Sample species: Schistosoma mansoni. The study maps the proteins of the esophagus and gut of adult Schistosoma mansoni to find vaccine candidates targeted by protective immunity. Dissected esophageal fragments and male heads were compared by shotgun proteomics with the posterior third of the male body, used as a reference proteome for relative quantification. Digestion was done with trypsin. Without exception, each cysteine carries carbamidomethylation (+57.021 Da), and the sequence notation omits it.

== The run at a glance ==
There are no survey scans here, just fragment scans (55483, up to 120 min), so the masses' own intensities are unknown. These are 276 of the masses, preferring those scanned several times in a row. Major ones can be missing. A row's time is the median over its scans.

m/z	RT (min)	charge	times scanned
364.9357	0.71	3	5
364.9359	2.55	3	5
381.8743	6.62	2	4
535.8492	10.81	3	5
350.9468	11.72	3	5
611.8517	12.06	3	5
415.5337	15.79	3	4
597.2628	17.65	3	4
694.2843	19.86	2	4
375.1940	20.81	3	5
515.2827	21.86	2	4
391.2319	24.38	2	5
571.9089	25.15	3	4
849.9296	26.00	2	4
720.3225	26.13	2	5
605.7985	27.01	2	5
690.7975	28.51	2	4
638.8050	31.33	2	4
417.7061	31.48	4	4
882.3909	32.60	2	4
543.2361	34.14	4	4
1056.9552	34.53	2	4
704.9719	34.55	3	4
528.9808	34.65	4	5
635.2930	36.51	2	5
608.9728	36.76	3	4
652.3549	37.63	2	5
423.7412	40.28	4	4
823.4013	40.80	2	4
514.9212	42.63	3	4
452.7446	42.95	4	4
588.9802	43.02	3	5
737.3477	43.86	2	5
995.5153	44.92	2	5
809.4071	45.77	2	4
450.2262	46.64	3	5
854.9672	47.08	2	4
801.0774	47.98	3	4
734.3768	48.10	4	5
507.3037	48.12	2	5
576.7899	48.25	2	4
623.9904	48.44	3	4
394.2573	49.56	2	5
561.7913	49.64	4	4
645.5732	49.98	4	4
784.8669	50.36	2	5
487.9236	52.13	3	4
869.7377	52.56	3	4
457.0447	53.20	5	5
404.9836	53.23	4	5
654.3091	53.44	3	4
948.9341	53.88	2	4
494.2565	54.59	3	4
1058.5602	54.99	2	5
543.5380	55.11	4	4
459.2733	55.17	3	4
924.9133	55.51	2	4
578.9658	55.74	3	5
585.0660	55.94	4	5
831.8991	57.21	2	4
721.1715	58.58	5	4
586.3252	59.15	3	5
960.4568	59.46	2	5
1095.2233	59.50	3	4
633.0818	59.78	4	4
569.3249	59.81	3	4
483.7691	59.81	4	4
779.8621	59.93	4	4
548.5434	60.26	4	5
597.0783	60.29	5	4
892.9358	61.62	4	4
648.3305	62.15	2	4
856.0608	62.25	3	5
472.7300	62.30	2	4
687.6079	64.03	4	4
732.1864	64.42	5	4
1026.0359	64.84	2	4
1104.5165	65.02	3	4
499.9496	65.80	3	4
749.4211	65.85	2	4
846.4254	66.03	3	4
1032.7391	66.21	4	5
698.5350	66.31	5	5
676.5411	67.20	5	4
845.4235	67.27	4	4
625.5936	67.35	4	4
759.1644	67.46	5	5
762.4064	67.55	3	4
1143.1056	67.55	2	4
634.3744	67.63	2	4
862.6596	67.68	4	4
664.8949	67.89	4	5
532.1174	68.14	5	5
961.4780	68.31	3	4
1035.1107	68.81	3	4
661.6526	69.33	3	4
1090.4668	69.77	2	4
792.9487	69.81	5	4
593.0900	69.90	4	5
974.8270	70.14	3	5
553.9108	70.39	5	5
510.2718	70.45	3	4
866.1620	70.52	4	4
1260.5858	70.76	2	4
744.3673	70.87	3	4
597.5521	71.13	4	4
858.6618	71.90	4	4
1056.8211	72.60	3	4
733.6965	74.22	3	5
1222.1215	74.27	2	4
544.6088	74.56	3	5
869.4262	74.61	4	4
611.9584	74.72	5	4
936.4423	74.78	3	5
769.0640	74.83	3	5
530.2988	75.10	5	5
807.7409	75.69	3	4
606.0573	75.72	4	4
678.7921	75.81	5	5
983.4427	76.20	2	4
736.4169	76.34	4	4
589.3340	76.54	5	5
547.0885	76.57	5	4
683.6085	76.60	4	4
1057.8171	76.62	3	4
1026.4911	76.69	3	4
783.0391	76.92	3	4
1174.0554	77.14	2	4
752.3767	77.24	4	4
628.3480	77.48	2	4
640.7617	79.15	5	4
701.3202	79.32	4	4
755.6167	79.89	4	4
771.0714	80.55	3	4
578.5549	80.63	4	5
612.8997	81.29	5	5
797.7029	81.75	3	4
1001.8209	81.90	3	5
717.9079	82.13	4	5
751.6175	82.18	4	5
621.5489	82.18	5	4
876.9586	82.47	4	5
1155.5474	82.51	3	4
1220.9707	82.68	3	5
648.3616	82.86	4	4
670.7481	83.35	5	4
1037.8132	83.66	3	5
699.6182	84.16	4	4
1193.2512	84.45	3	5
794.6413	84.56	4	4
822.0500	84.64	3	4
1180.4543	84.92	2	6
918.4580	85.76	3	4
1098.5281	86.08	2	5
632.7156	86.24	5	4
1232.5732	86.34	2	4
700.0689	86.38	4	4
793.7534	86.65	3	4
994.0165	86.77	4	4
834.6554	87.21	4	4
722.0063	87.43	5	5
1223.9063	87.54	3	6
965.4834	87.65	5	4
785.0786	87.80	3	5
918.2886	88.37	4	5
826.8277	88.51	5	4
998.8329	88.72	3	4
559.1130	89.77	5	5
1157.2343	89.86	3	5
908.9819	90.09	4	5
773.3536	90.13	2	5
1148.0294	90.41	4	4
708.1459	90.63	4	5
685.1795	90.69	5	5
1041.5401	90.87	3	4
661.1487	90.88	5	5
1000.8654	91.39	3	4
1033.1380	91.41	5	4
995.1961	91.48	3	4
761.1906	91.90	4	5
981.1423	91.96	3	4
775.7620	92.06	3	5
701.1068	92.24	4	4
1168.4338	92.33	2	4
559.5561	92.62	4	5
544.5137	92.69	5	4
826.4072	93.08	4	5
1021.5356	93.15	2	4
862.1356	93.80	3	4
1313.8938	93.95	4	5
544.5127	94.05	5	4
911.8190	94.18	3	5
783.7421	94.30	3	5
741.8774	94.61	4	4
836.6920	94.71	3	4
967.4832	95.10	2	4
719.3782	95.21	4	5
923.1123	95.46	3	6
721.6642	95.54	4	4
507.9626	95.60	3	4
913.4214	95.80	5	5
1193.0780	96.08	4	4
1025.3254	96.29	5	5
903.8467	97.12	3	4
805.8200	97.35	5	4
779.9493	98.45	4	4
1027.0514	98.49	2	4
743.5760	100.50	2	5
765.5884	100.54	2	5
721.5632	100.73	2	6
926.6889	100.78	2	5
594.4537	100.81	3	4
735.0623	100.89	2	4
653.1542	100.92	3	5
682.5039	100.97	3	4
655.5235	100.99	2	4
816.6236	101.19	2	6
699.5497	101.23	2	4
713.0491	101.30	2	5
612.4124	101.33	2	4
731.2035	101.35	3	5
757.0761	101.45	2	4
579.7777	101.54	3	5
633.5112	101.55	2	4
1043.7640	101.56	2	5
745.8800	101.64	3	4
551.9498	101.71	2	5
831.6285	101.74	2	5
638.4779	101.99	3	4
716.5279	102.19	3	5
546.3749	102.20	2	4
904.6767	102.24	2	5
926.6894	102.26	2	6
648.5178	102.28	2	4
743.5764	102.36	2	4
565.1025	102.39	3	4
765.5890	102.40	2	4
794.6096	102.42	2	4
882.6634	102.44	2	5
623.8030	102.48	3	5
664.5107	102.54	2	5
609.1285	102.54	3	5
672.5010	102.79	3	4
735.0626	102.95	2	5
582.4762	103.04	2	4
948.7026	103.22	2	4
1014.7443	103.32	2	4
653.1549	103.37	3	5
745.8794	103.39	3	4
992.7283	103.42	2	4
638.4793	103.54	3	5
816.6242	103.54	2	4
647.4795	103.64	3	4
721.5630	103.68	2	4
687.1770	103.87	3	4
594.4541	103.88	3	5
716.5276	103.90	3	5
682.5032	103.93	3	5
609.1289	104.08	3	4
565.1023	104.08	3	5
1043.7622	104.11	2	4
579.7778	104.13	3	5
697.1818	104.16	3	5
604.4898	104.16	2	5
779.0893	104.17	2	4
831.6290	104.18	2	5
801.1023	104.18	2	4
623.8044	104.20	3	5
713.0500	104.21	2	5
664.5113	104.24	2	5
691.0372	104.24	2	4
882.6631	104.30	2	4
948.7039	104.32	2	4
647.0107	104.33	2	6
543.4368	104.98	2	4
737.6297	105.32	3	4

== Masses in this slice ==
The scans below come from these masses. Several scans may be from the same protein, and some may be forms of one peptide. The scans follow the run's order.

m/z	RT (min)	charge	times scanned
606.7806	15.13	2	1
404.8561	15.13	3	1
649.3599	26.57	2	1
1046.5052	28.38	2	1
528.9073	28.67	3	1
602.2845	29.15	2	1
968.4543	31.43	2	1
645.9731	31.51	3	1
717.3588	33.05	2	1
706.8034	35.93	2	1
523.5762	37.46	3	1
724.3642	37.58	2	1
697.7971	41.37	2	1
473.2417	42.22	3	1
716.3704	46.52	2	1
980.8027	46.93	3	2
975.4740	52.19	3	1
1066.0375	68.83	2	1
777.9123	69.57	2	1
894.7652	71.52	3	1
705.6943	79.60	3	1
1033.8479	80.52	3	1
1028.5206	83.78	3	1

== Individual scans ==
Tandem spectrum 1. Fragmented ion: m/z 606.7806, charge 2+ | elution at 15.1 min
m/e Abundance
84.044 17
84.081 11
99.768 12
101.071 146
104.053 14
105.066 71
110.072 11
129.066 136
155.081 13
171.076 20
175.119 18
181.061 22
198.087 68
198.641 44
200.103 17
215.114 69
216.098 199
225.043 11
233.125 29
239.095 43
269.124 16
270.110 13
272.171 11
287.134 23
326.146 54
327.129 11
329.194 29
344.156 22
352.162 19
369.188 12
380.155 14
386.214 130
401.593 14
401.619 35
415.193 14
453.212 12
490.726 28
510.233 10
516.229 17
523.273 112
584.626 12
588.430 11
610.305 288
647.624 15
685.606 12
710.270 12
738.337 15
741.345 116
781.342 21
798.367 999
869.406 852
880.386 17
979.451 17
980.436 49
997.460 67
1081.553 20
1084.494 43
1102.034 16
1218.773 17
Peak identities: 175.119: y1; 272.171: y2; 329.194: y3; 386.214: y4; 523.273: y5; 610.305: y6; 741.345: y7; 798.367: y8; 869.406: y9; 997.460: y10; 1084.494: y11; 129.066: b2; 216.098: b3; 344.156: b4; 415.193: b5; 369.188: y4-NH3; 781.342: y8-NH3; 979.451: y10-H2O; 980.436: y10-NH3; 490.726: y10-NH3²⁺; 198.087: b3-H2O; 326.146: b4-H2O; 327.129: b4-NH3; 101.071: a2; 155.081: int(GP); 200.103: int(QA); 269.124: int(ASQ-H2O); 287.134: int(ASQ); 84.044: imm. Q-NH3; 104.053: imm. M; 110.072: imm. H
Leading candidate: GASQAGMSHGGPR
Est. probability: 99%
Protein: Calponin (G4LUS0)

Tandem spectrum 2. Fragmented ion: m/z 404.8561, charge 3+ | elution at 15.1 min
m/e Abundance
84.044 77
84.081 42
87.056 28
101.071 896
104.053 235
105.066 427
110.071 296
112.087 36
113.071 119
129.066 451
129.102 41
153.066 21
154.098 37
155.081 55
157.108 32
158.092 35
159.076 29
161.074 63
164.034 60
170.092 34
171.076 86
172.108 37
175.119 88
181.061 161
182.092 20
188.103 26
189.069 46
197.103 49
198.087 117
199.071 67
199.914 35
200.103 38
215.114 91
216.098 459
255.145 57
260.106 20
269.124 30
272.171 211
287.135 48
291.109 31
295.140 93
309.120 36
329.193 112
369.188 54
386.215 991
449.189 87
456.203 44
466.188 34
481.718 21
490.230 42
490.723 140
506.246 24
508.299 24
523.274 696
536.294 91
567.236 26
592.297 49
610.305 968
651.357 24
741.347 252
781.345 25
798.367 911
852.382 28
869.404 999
The same neutral mass as scan 1, at another charge and at about the same time. The peaks in common include scan 1's y2, y3, y4, y5, y6, y7, y8 and y9.
Peak identities: 175.119: y1; 272.171: y2; 329.193: y3; 386.215: y4; 523.274: y5; 610.305: y6; 741.347: y7; 798.367: y8; 869.404: y9; 129.066: b2; 216.098: b3; 157.108: y1-H2O; 158.092: y1-NH3; 255.145: y2-NH3; 369.188: y4-NH3; 506.246: y5-NH3; 592.297: y6-H2O; 781.345: y8-NH3; 852.382: y9-NH3; 490.230: y10-H2O²⁺; 490.723: y10-NH3²⁺; 198.087: b3-H2O; 101.071: a2; 188.103: a3; 155.081: int(GP); 159.076: int(AS); 161.074: int(GM-CO); 172.108: int(QA-CO); 189.069: int(GM); 200.103: int(QA); 260.106: int(AGM); 269.124: int(ASQ-H2O); 287.135: int(ASQ); 84.044: imm. Q-NH3; 104.053: imm. M; 110.071: imm. H; 112.087: imm. R-NH3
Leading candidate: GASQAGMSHGGPR
Est. probability: 99%
Protein: Calponin (G4LUS0)

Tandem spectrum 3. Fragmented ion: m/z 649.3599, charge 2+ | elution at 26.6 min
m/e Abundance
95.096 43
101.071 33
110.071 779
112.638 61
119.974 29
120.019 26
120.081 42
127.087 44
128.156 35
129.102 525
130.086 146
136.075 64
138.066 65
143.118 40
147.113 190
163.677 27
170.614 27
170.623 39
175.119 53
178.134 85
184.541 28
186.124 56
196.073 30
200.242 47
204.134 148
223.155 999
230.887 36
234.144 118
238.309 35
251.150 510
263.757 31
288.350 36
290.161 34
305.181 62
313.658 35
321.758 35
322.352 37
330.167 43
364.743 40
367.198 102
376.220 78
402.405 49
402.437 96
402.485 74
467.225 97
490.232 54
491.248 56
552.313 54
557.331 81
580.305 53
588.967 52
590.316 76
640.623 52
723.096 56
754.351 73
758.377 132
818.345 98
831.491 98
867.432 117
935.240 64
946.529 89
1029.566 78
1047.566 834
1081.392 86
Peak identities: 147.113: y1; 234.144: y2; 305.181: y3; 376.220: y4; 491.248: y5; 590.316: y6; 831.491: y8; 946.529: y9; 1047.566: y10; 251.150: b2; 467.225: b4; 580.305: b5; 129.102: y1-H2O; 130.086: y1-NH3; 1029.566: y10-H2O; 223.155: a2; 552.313: a5; 330.167: int(ITD); 110.071: imm. H
Leading candidate: HITDIKVDAASK
Est. probability: 99%
Protein: Calponin (G4LUS0)

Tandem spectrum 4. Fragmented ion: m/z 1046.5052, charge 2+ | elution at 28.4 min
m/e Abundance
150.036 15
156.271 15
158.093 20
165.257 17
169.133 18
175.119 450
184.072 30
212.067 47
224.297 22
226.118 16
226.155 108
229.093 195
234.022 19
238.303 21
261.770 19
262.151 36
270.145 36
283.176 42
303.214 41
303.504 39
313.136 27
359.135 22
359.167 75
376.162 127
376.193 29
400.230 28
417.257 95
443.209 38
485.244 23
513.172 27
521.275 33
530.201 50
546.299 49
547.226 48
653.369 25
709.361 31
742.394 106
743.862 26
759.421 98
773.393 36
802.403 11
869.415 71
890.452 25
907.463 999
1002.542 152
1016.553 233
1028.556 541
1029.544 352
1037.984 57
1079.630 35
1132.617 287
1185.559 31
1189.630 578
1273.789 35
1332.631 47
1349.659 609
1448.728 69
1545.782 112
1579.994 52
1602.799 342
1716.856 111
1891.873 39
Peak identities: 175.119: y1; 303.214: y2; 417.257: y3; 546.299: y4; 709.361: y5; 907.463: y7; 1132.617: y9; 1189.630: y10; 1349.659: y11; 1448.728: y12; 1545.782: y13; 773.393: y13²⁺; 1602.799: y14; 1716.856: y15; 229.093: b2; 376.162: b3; 547.226: b5; 158.093: y1-NH3; 400.230: y3-NH3; 1332.631: y11-NH3; 212.067: b2-NH3; 359.135: b3-NH3; 530.201: b5-NH3; 1037.984: p-NH3²⁺; 226.155: int(PK); 283.176: int(GPK); 443.209: int(CGPK)
Leading candidate: NNFNGPVCGPKPTYENKR
Est. probability: 99%
Protein: Calponin (G4LUS0)

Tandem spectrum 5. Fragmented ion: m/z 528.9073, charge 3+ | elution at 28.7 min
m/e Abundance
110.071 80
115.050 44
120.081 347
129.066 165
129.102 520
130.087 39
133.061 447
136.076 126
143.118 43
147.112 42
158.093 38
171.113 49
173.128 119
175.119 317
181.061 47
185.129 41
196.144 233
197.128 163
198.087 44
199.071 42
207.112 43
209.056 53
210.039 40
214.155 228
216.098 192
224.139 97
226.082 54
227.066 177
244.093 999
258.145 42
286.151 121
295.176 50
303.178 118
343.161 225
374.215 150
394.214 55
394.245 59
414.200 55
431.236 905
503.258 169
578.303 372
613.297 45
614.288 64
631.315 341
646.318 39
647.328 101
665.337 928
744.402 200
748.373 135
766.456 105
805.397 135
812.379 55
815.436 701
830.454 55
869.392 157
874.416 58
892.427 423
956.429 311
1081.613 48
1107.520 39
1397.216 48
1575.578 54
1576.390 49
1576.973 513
Peak identities: 175.119: y1; 303.178: y2; 374.215: y3; 431.236: y4; 578.303: y5; 665.337: y6; 812.379: y7; 869.392: y8; 956.429: y9; 244.093: b2; 343.161: b3; 414.200: b4; 158.093: y1-NH3; 286.151: y2-NH3; 647.328: y6-H2O; 748.373: y7-CH4SO; 805.397: y8-CH4SO; 892.427: y9-CH4SO; 1107.520: y11-CH4SO; 226.082: b2-H2O; 227.066: b2-NH3; 216.098: a2; 129.066: int(GA); 143.118: int(VA-CO); 171.113: int(VA); 258.145: int(VAS); 120.081: imm. F
Leading candidate: DQVASQSGM(+15.99)SFGAQR
Est. probability: 99%
Protein: Calponin (G4LUS0)
Probable co-eluting peptide: QIALQEAQR, 2+, precursor 528.79. Ions: 503.258: y4; 631.315: y5; 744.402: y6; 815.436: y7

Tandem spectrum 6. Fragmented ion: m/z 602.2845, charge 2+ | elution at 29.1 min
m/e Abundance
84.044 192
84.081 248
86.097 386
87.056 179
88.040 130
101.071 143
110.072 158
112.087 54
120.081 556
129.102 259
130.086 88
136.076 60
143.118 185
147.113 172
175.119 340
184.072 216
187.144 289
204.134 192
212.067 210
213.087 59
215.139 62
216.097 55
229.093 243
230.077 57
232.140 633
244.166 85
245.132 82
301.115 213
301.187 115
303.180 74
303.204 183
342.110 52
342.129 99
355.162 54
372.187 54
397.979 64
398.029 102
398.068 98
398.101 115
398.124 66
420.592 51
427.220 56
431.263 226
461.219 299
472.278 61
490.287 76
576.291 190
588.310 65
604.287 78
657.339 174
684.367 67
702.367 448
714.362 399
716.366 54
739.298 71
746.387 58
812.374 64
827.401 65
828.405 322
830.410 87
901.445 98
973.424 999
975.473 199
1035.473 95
Relative to scan 4, this peptide measures about 888.44 Da lighter. The peaks in common include that scan's b2. Moved by the same mass: that scan's y10 to 301.187 (y3 here), y11 to 461.219 (y4 here), y13 to 657.339 (y6 here), y14 to 714.362 (y7 here), y15 to 828.405 (y8 here).
Peak identities: 147.113: y1; 244.166: y2; 301.187: y3; 461.219: y4; 657.339: y6; 714.362: y7; 828.405: y8; 975.473: y9; 229.093: b2; 129.102: y1-H2O; 130.086: y1-NH3; 212.067: b2-NH3; 87.056: a1; 84.081: imm. K-NH3; 120.081: imm. F
Leading candidate: NNFNGPVCGPK
Est. probability: 99%
Protein: Calponin (G4LUS0)

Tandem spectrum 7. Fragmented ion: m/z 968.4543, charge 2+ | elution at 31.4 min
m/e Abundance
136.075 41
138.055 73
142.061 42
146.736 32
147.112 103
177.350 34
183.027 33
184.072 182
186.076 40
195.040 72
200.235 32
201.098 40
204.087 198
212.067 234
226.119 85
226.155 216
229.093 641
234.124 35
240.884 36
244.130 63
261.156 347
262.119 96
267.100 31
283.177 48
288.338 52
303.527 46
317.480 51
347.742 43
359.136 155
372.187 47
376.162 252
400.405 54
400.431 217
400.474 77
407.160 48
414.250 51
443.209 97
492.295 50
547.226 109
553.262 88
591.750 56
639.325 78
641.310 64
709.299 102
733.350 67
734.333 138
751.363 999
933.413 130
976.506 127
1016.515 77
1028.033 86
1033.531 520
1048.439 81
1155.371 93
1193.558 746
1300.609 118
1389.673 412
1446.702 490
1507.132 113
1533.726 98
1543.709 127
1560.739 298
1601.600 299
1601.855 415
Against scan 4, the neutral mass is about 156.10 Da lighter. The peaks in common include that scan's b2, b3 and b5. Moved by the same mass: that scan's y2 to 147.112 (y1 here), y3 to 261.156 (y2 here), y5 to 553.262 (y4 here), y7 to 751.363 (y6 here), y9 to 976.506 (y8 here).
Peak identities: 147.112: y1; 261.156: y2; 553.262: y4; 751.363: y6; 976.506: y8; 1033.531: y9; 1193.558: y10; 1389.673: y12; 1446.702: y13; 1560.739: y14; 229.093: b2; 376.162: b3; 547.226: b5; 244.130: y2-NH3; 372.187: y3-H2O; 733.350: y6-H2O; 734.333: y6-NH3; 1543.709: y14-NH3; 212.067: b2-NH3; 359.136: b3-NH3; 201.098: a2; 226.155: int(PK); 234.124: int(NF-CO); 262.119: int(NF); 283.177: int(GPK); 443.209: int(CGPK); 639.325: int(PVCGPK); 136.075: imm. Y
Leading candidate: NNFNGPVCGPKPTYENK
Est. probability: 99%
Protein: Calponin (G4LUS0)

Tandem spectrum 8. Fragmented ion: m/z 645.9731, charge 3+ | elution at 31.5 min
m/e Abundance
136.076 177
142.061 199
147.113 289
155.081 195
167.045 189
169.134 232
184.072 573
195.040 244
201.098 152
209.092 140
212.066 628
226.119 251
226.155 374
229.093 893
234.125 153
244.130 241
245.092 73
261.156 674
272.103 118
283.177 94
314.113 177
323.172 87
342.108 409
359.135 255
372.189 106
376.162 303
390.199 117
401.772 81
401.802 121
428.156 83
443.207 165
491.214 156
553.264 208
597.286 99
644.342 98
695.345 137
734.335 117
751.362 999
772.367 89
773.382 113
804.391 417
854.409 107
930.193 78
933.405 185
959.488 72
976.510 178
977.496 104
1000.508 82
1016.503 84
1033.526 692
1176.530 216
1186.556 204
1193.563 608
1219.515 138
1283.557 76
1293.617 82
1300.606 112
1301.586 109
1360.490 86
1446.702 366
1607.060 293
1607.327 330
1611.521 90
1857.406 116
The same neutral mass as scan 7, at another charge and at about the same time. The peaks in common include scan 7's y1, y2, y4, y6, y8, y9, y10 and y13.
Peak identities: 147.113: y1; 261.156: y2; 390.199: y3; 553.264: y4; 751.362: y6; 976.510: y8; 1033.526: y9; 1193.563: y10; 597.286: y10²⁺; 695.345: y12²⁺; 1446.702: y13; 854.409: y15²⁺; 229.093: b2; 376.162: b3; 244.130: y2-NH3; 372.189: y3-H2O; 734.335: y6-NH3; 959.488: y8-NH3; 1016.503: y9-NH3; 1176.530: y10-NH3; 772.367: y14-NH3²⁺; 212.066: b2-NH3; 359.135: b3-NH3; 201.098: a2; 155.081: int(GP); 226.155: int(PK); 283.177: int(GPK); 443.207: int(CGPK); 491.214: int(PTYE); 136.076: imm. Y
Leading candidate: NNFNGPVCGPKPTYENK
Est. probability: 99%
Protein: Calponin (G4LUS0)

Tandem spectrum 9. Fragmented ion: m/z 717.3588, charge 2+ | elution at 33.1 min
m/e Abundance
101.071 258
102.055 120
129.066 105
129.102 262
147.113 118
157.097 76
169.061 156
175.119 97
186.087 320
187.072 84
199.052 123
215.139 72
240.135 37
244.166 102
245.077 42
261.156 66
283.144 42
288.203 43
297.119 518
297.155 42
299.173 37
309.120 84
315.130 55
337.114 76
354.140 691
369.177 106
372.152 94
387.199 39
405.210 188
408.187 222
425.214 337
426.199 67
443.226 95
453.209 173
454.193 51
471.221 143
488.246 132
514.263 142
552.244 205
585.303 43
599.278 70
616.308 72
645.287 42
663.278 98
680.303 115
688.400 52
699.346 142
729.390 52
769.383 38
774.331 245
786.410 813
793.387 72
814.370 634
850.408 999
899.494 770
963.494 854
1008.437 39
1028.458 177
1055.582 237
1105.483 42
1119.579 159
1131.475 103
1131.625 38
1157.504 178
Peak identities: 147.113: y1; 261.156: y2; 405.210: y4; 552.244: y5; 680.303: y6; 793.387: y7; 850.408: y8; 963.494: y9; 1119.579: y11; 187.072: b2; 315.130: b3; 372.152: b4; 471.221: b5; 129.102: y1-H2O; 387.199: y4-H2O; 488.246: y5-CH4SO; 616.308: y6-CH4SO; 663.278: y6-NH3; 729.390: y7-CH4SO; 786.410: y8-CH4SO; 899.494: y9-CH4SO; 1055.582: y11-CH4SO; 169.061: b2-H2O; 297.119: b3-H2O; 354.140: b4-H2O; 453.209: b5-H2O; 454.193: b5-NH3; 102.055: a1; 443.226: a5; 157.097: int(GV); 186.087: int(GQ); 299.173: int(GLQ); 101.071: imm. Q
Leading candidate: EGQGVIGLQM(+15.99)GSNK
Est. probability: 99%
Protein: Calponin (G4LUS0)

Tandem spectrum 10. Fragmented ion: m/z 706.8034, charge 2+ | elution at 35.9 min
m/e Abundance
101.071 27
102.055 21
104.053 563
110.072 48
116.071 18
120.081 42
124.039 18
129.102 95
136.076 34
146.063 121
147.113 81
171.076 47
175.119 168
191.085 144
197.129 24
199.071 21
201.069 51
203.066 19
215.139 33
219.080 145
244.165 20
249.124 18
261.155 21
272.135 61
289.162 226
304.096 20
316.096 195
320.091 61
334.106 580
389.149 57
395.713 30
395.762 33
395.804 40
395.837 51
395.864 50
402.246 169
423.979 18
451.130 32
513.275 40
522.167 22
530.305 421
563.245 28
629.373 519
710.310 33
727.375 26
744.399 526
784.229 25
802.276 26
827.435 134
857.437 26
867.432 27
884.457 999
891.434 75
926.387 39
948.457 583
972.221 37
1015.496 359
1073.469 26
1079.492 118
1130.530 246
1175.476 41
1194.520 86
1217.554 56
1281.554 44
Peak identities: 175.119: y1; 289.162: y2; 402.246: y3; 530.305: y4; 629.373: y5; 744.399: y6; 891.434: y7; 948.457: y8; 1079.492: y9; 1194.520: y10; 1281.554: y11; 219.080: b2; 334.106: b3; 522.167: b5; 784.229: b7; 272.135: y2-NH3; 513.275: y4-NH3; 727.375: y6-NH3; 827.435: y7-CH4SO; 884.457: y8-CH4SO; 1015.496: y9-CH4SO; 1130.530: y10-CH4SO; 1217.554: y11-CH4SO; 201.069: b2-H2O; 316.096: b3-H2O; 191.085: a2; 203.066: int(SD); 304.096: int(DMG); 320.091: int(GM(+15.99)D); 451.130: int(DMGM(+15.99)); 101.071: imm. Q; 104.053: imm. M
Leading candidate: MSDMGM(+15.99)DVQINR
Est. probability: 99%
Protein: Calponin (G4LUS0)

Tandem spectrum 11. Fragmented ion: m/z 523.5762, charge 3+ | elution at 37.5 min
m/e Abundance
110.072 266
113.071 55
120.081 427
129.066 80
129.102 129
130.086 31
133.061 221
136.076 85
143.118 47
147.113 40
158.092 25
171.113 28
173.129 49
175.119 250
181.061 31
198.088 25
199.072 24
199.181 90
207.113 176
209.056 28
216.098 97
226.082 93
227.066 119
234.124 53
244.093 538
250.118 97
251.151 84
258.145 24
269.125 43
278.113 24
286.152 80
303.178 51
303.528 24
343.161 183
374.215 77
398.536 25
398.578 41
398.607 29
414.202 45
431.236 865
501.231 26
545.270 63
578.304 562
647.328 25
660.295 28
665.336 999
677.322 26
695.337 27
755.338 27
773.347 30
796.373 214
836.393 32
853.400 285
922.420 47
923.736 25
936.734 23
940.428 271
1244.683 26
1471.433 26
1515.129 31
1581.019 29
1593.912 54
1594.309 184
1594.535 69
Relative to scan 5, this peptide measures about 15.99 Da lighter. The peaks in common include that scan's b3, b4, y1, y2, y3, y4, y5 and y6. Moved by the same mass: that scan's y7 to 796.373, y8 to 853.400, y9 to 940.428.
Peak identities: 175.119: y1; 303.178: y2; 374.215: y3; 431.236: y4; 578.304: y5; 665.336: y6; 796.373: y7; 853.400: y8; 940.428: y9; 244.093: b2; 343.161: b3; 414.202: b4; 501.231: b5; 773.347: b8; 158.092: y1-NH3; 286.152: y2-NH3; 647.328: y6-H2O; 922.420: y9-H2O; 226.082: b2-H2O; 227.066: b2-NH3; 755.338: b8-H2O; 216.098: a2; 129.066: int(GA); 143.118: int(VA-CO); 171.113: int(VA); 258.145: int(VAS); 120.081: imm. F
Leading candidate: DQVASQSGMSFGAQR
Est. probability: 99%
Protein: Calponin (G4LUS0)

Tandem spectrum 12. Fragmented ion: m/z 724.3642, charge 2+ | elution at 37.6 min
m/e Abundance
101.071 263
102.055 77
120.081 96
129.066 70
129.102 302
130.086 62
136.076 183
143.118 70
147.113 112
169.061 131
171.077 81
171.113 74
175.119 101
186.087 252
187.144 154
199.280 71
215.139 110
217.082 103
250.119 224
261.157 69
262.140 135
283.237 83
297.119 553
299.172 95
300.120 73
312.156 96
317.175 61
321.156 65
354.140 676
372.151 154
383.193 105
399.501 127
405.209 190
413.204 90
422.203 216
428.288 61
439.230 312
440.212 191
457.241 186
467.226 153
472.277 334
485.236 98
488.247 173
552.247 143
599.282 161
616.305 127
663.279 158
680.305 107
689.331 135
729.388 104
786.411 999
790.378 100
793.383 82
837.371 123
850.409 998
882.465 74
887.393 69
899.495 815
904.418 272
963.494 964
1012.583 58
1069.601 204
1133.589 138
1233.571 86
Peak identities: 147.113: y1; 261.157: y2; 405.209: y4; 552.247: y5; 680.305: y6; 793.383: y7; 850.409: y8; 963.494: y9; 1133.589: y11; 372.151: b4; 485.236: b5; 129.102: y1-H2O; 130.086: y1-NH3; 488.247: y5-CH4SO; 616.305: y6-CH4SO; 663.279: y6-NH3; 729.388: y7-CH4SO; 786.411: y8-CH4SO; 899.495: y9-CH4SO; 1012.583: y10-CH4SO; 1069.601: y11-CH4SO; 169.061: b2-H2O; 297.119: b3-H2O; 354.140: b4-H2O; 467.226: b5-H2O; 102.055: a1; 457.241: a5; 299.172: int(QGI); 101.071: imm. Q
Leading candidate: EGQGIIGLQM(+15.99)GSNK
Est. probability: 99%
Protein: Calponin (G4LUS0)

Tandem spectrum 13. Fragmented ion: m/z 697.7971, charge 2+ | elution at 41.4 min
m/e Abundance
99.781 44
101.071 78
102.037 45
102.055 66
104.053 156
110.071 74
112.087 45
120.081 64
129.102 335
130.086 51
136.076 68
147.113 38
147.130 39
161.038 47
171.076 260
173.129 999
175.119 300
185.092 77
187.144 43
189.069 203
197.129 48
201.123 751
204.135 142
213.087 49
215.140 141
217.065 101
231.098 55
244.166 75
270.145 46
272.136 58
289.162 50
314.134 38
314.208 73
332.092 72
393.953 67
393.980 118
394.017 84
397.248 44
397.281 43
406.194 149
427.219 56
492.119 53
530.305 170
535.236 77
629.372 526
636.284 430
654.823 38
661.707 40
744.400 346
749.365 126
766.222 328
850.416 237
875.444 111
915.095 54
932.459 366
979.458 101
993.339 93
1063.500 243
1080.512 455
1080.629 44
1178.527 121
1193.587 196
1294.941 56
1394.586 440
Compared with scan 10, this peptide measures about 18.01 Da lighter. The peaks in common include scan 10's y1, y2, y4, y5 and y6. Shifted by that mass: that scan's b7 to 766.222.
Peak identities: 175.119: y1; 289.162: y2; 530.305: y4; 629.372: y5; 744.400: y6; 875.444: y7; 932.459: y8; 1063.500: y9; 1178.527: y10; 217.065: b2; 332.092: b3; 766.222: b7; 993.339: b9; 272.136: y2-NH3; 189.069: a2; 1394.586: p; 101.071: imm. Q; 104.053: imm. M; 112.087: imm. R-NH3
Leading candidate: M(+15.99)S(-18.01)DMGMDVQINR
Est. probability: 90%
Protein: Calponin (G4LUS0)

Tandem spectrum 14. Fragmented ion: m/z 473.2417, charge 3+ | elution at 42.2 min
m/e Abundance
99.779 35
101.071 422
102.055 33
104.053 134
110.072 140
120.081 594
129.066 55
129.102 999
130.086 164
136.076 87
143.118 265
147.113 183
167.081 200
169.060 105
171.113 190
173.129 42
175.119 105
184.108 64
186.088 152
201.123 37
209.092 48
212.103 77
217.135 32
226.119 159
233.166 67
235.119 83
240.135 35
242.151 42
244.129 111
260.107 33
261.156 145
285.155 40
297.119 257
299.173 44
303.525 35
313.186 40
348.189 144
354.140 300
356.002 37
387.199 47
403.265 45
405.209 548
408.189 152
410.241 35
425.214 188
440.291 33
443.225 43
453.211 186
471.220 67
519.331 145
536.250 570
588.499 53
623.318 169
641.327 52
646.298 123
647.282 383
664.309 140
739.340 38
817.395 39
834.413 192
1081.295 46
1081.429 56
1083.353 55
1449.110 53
Compared with scan 9, this peptide measures about 16.00 Da lighter. Shared peaks include that scan's b5, y1, y2 and y4. Moved by the same mass: that scan's y5 to 536.250, y6 to 664.309, y8 to 834.413.
Peak identities: 147.113: y1; 261.156: y2; 348.189: y3; 405.209: y4; 536.250: y5; 664.309: y6; 834.413: y8; 471.220: b5; 641.327: b7; 129.102: y1-H2O; 130.086: y1-NH3; 244.129: y2-NH3; 387.199: y4-H2O; 646.298: y6-H2O; 647.282: y6-NH3; 817.395: y8-NH3; 169.060: b2-H2O; 297.119: b3-H2O; 354.140: b4-H2O; 453.211: b5-H2O; 623.318: b7-H2O; 102.055: a1; 443.225: a5; 143.118: int(IG-CO); 171.113: int(IG); 186.088: int(GQ); 242.151: int(LQ); 260.107: int(QM); 285.155: int(QGV); 299.173: int(GLQ); 101.071: imm. Q; 104.053: imm. M
Leading candidate: EGQGVIGLQMGSNK
Est. probability: 99%
Protein: Calponin (G4LUS0)

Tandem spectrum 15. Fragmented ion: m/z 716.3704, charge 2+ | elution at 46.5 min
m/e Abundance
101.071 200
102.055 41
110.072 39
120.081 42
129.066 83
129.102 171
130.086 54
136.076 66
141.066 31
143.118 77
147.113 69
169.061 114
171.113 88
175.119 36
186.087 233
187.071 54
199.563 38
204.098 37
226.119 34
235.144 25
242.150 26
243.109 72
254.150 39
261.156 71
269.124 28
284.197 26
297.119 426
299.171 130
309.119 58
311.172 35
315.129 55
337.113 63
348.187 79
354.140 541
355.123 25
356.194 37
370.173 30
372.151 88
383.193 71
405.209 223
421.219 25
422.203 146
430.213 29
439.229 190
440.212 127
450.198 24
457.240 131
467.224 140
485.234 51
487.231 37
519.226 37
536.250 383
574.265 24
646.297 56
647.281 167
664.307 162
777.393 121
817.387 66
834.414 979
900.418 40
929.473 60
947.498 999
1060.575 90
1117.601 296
Relative to scan 12, this peptide measures about 15.99 Da lighter. Recurring here: scan 12's b4, b5, y1, y2 and y4. Shifted by that mass: scan 12's y5 to 536.250, y6 to 664.307, y7 to 777.393, y8 to 834.414, y9 to 947.498.
Peak identities: 147.113: y1; 261.156: y2; 348.187: y3; 405.209: y4; 536.250: y5; 664.307: y6; 777.393: y7; 834.414: y8; 947.498: y9; 1060.575: y10; 1117.601: y11; 187.071: b2; 315.129: b3; 372.151: b4; 485.234: b5; 129.102: y1-H2O; 130.086: y1-NH3; 519.226: y5-NH3; 646.297: y6-H2O; 647.281: y6-NH3; 817.387: y8-NH3; 169.061: b2-H2O; 297.119: b3-H2O; 354.140: b4-H2O; 355.123: b4-NH3; 467.224: b5-H2O; 102.055: a1; 457.240: a5; 143.118: int(GI-CO); 171.113: int(GI); 186.087: int(GQ); 242.150: int(LQ); 243.109: int(GQG); 284.197: int(GII); 299.171: int(QGI); 356.194: int(GQGI); 430.213: int(GLQM); 101.071: imm. Q
Leading candidate: EGQGIIGLQMGSNK
Est. probability: 99%
Protein: Calponin (G4LUS0)

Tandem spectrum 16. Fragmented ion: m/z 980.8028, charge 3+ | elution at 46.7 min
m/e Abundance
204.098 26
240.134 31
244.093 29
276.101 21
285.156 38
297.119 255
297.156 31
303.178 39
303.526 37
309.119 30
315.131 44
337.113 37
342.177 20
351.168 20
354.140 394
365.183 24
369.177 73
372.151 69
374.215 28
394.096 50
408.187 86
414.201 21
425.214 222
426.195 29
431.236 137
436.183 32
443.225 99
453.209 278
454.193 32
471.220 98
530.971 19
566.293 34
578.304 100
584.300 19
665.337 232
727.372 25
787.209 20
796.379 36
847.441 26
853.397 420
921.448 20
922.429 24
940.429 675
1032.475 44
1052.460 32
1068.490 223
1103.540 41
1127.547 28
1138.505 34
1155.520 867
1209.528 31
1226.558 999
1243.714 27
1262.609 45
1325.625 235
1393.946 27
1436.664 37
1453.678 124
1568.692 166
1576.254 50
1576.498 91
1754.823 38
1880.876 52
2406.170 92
Against scan 5, this peptide measures about 1355.69 Da heavier. Recurring here: scan 5's y2, y3, y4, y5 and y6.
Peak identities: 303.178: y2; 374.215: y3; 431.236: y4; 578.304: y5; 665.337: y6; 796.379: y7; 853.397: y8; 940.429: y9; 1068.490: y10; 1155.520: y11; 1226.558: y12; 1325.625: y13; 1453.678: y14; 315.131: b3; 372.151: b4; 471.220: b5; 584.300: b6; 1209.528: y12-NH3; 1436.664: y14-NH3; 2406.170: y24-CH4SO; 297.119: b3-H2O; 354.140: b4-H2O; 453.209: b5-H2O; 454.193: b5-NH3; 566.293: b6-H2O; 443.225: a5; 244.093: int(DQ); 276.101: int(QM(+15.99)); 285.156: int(QGV); 342.177: int(GQGV); 414.201: int(DQVA)
Leading candidate: EGQGVISLQM(+15.99)GAGKDQVASQSGMSFGAQR
Est. probability: 99%
Protein: Calponin (G4LUS0)

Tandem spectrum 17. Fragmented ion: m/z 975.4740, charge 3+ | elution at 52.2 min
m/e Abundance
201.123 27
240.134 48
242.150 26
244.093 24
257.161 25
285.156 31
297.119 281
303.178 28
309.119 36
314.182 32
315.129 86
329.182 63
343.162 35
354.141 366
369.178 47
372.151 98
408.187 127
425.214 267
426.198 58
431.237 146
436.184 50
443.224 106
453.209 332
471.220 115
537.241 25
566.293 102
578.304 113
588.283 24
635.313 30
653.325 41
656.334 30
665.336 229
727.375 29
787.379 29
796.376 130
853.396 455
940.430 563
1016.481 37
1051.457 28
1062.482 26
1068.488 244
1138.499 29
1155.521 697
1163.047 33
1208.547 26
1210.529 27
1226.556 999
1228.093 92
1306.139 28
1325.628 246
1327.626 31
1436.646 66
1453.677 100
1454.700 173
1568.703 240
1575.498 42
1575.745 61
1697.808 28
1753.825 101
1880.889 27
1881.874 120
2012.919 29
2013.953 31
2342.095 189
Against scan 16, this peptide measures about 15.99 Da lighter. Recurring here: that scan's y7, y8, y9, y10, y11, y12, y13 and y14.
Peak identities: 303.178: y2; 431.237: y4; 578.304: y5; 665.336: y6; 796.376: y7; 853.396: y8; 940.430: y9; 1068.488: y10; 1155.521: y11; 1226.556: y12; 1325.628: y13; 1453.677: y14; 1568.703: y15; 1753.825: y17; 1881.874: y19; 2012.919: y20; 315.129: b3; 372.151: b4; 471.220: b5; 1051.457: y10-NH3; 1138.499: y11-NH3; 1208.547: y12-H2O; 1436.646: y14-NH3; 1062.482: y21-NH3²⁺; 297.119: b3-H2O; 354.141: b4-H2O; 453.209: b5-H2O; 566.293: b6-H2O; 653.325: b7-H2O; 1454.700: b15-NH3; 443.224: a5; 201.123: int(IS); 242.150: int(LQ); 244.093: int(DQ); 257.161: int(AGK); 285.156: int(QGV); 314.182: int(GAGK); 329.182: int(SLQ); 343.162: int(DQV)
Leading candidate: EGQGVISLQMGAGKDQVASQSGMSFGAQR
Est. probability: 99%
Protein: Calponin (G4LUS0)

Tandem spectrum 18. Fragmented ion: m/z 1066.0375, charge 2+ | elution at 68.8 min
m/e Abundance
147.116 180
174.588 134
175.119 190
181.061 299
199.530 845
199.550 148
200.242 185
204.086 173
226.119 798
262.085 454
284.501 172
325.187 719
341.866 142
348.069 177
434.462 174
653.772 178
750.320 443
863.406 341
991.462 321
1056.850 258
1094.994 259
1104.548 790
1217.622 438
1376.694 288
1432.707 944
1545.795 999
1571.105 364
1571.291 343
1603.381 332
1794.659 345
Peak identities: 175.119: y1; 750.320: y6; 863.406: y7; 991.462: y8; 1104.548: y9; 1217.622: y10; 1432.707: y12; 1545.795: y13; 262.085: b2; 226.119: int(PQ); 325.187: int(PQV)
Leading candidate: NM(+15.99)PQVLNTLLQLGTECQR
Est. probability: 99%
Protein: Calponin (G4LUS0)

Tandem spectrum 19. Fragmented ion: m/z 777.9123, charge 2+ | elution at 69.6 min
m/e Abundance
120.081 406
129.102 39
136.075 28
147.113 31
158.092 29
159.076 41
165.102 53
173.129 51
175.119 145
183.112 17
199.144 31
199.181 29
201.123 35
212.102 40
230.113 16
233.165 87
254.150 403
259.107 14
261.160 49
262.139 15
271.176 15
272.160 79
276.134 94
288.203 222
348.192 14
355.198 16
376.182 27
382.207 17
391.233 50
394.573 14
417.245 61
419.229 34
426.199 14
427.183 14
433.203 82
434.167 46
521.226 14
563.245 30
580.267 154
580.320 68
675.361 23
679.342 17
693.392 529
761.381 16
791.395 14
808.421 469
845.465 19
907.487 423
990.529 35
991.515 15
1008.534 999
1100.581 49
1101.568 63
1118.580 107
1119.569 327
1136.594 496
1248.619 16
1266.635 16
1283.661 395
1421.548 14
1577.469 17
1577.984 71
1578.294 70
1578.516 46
Peak identities: 175.119: y1; 288.203: y2; 417.245: y3; 693.392: y5; 808.421: y6; 907.487: y7; 1008.534: y8; 1136.594: y9; 1283.661: y10; 159.076: b2; 272.160: b3; 419.229: b4; 158.092: y1-NH3; 271.176: y2-NH3; 791.395: y6-NH3; 990.529: y8-H2O; 991.515: y8-NH3; 1118.580: y9-H2O; 1119.569: y9-NH3; 1266.635: y10-NH3; 254.150: b3-H2O; 391.233: a4; 173.129: int(SL-CO); 183.112: int(SL-H2O); 201.123: int(SL); 212.102: int(QT-H2O); 230.113: int(QT); 233.165: int(LF-CO); 261.160: int(LF); 276.134: int(FQ); 348.192: int(SLF); 521.226: int(DLYE); 120.081: imm. F; 136.075: imm. Y
Leading candidate: ASLFQTVDLYELR
Est. probability: 99%
Protein: Calponin (G4LUS0)

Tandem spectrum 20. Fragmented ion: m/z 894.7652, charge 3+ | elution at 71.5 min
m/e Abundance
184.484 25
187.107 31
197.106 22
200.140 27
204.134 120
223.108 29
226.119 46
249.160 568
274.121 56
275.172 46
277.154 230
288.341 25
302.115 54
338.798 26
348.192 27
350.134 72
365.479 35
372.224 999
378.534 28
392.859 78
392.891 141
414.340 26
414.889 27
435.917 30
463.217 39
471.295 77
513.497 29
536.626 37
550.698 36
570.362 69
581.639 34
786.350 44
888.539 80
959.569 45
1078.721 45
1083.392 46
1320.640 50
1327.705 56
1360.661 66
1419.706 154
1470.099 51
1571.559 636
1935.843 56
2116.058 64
Peak identities: no ion series assigned
Leading candidate: none found

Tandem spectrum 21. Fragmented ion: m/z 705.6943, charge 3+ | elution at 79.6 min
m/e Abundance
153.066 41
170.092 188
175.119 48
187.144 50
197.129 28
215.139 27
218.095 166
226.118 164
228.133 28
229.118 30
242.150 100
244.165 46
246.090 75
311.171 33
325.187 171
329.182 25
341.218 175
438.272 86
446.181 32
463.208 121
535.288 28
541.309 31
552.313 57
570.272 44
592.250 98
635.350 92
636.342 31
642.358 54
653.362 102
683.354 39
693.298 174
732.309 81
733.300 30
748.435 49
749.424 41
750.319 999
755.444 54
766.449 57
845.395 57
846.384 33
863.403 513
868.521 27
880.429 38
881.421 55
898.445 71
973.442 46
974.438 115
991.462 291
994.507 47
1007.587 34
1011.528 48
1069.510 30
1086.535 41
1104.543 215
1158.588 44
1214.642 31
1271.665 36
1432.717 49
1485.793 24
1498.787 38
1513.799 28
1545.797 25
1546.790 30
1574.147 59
Compared with scan 18, the neutral mass is about 16.00 Da lighter. The peaks in common include scan 18's y1, y6, y7, y8, y9, y12 and y13. Moved by the same mass: that scan's b2 to 246.090.
Peak identities: 175.119: y1; 463.208: y3; 592.250: y4; 693.298: y5; 750.319: y6; 863.403: y7; 991.462: y8; 1104.543: y9; 1432.717: y12; 1545.797: y13; 246.090: b2; 570.272: b5; 683.354: b6; 898.445: b8; 1011.528: b9; 446.181: y3-NH3; 732.309: y6-H2O; 845.395: y7-H2O; 846.384: y7-NH3; 974.438: y8-NH3; 1086.535: y9-H2O; 880.429: b8-H2O; 881.421: b8-NH3; 994.507: b9-NH3; 218.095: a2; 226.118: int(PQ); 228.133: int(QV); 242.150: int(LQ); 311.171: int(LNT-H2O); 325.187: int(PQV); 329.182: int(LNT); 438.272: int(PQVL); 552.313: int(PQVLN); 653.362: int(PQVLNT); 1546.790: y13 M+1
Leading candidate: NMPQVLNTLLQLGTECQR
Est. probability: 99%
Protein: Calponin (G4LUS0)
Probable co-eluting peptide: TLKNGQILVELINAVYERTPNLPPK, 4+, precursor 705.90. Ions: 215.139: b2; 244.165: y2; 341.218: y3; 642.358: b6; 755.444: b7; 766.449: y7; 868.521: b8

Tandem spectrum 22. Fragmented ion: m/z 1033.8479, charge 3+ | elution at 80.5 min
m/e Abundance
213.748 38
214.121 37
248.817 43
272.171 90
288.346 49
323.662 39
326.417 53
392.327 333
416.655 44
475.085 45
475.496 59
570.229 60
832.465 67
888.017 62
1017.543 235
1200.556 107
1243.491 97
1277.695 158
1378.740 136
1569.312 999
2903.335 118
Peak identities: 272.171: y2; 832.465: y8; 1017.543: y10; 1277.695: y12; 1378.740: y13
Leading candidate: ANTM(+15.99)TAPFKQMENIQTFLNAAVAYGVPR
Est. probability: 35%
Not ruled out: ANTMTAPFKQM(+15.99)ENIQTFLNAAVAYGVPR (prob. 25%); something unlisted (prob. 40%)
Same sequence; the site is what is uncertain.
Protein: Calponin (G4LUS0), if the peptide is right

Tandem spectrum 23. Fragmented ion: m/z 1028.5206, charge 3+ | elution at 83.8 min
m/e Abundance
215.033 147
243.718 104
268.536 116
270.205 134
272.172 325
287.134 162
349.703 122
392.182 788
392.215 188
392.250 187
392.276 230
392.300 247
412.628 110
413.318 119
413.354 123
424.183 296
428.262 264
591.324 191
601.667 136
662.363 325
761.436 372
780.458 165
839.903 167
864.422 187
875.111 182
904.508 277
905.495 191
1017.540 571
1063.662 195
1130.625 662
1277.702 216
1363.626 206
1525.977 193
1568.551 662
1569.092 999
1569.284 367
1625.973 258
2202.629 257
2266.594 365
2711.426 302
Peak identities: 272.172: y2; 428.262: y4; 591.324: y5; 662.363: y6; 761.436: y7; 1017.540: y10; 1130.625: y11; 1277.702: y12; 287.134: b3
Leading candidate: ANTMTAPFKQMENIQTFLNAAVAYGVPR
Est. probability: 90%
Protein: Calponin (G4LUS0)

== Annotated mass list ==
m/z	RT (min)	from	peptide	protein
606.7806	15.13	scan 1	GASQAGMSHGGPR	Calponin (G4LUS0)
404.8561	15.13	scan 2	GASQAGMSHGGPR	Calponin (G4LUS0)
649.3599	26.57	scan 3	HITDIKVDAASK	Calponin (G4LUS0)
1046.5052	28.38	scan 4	NNFNGPVCGPKPTYENKR	Calponin (G4LUS0)
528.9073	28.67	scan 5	DQVASQSGM(+15.99)SFGAQR	Calponin (G4LUS0)
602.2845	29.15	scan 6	NNFNGPVCGPK	Calponin (G4LUS0)
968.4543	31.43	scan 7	NNFNGPVCGPKPTYENK	Calponin (G4LUS0)
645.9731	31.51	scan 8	NNFNGPVCGPKPTYENK	Calponin (G4LUS0)
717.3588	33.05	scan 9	EGQGVIGLQM(+15.99)GSNK	Calponin (G4LUS0)
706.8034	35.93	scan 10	MSDMGM(+15.99)DVQINR	Calponin (G4LUS0)
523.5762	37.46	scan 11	DQVASQSGMSFGAQR	Calponin (G4LUS0)
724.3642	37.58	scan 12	EGQGIIGLQM(+15.99)GSNK	Calponin (G4LUS0)
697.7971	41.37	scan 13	M(+15.99)S(-18.01)DMGMDVQINR	Calponin (G4LUS0)
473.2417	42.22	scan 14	EGQGVIGLQMGSNK	Calponin (G4LUS0)
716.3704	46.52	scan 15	EGQGIIGLQMGSNK	Calponin (G4LUS0)
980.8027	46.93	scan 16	EGQGVISLQM(+15.99)GAGKDQVASQSGMSFGAQR	Calponin (G4LUS0)
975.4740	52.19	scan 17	EGQGVISLQMGAGKDQVASQSGMSFGAQR	Calponin (G4LUS0)
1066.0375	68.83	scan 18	NM(+15.99)PQVLNTLLQLGTECQR	Calponin (G4LUS0)
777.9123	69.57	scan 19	ASLFQTVDLYELR	Calponin (G4LUS0)
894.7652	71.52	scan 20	unknown	-
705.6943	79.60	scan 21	NMPQVLNTLLQLGTECQR	Calponin (G4LUS0)
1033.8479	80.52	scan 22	ANTM(+15.99)TAPFKQMENIQTFLNAAVAYGVPR (only a guess)	Calponin (G4LUS0), if the peptide is right
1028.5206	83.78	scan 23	ANTMTAPFKQMENIQTFLNAAVAYGVPR	Calponin (G4LUS0)

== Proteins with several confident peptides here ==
- Scans 1, 2, 3, 4, 5, 6, 7, 8, 9, 10, 11, 12, 13, 14, 15, 16, 17, 18, 19, 21 and 23: 13 peptides of Calponin (G4LUS0). These scans cover residues 5-16, 86-162, 198-209, 224-236, 249-262, 288-301 and 327-355 of its 361 residues. Scan 22 may belong here too.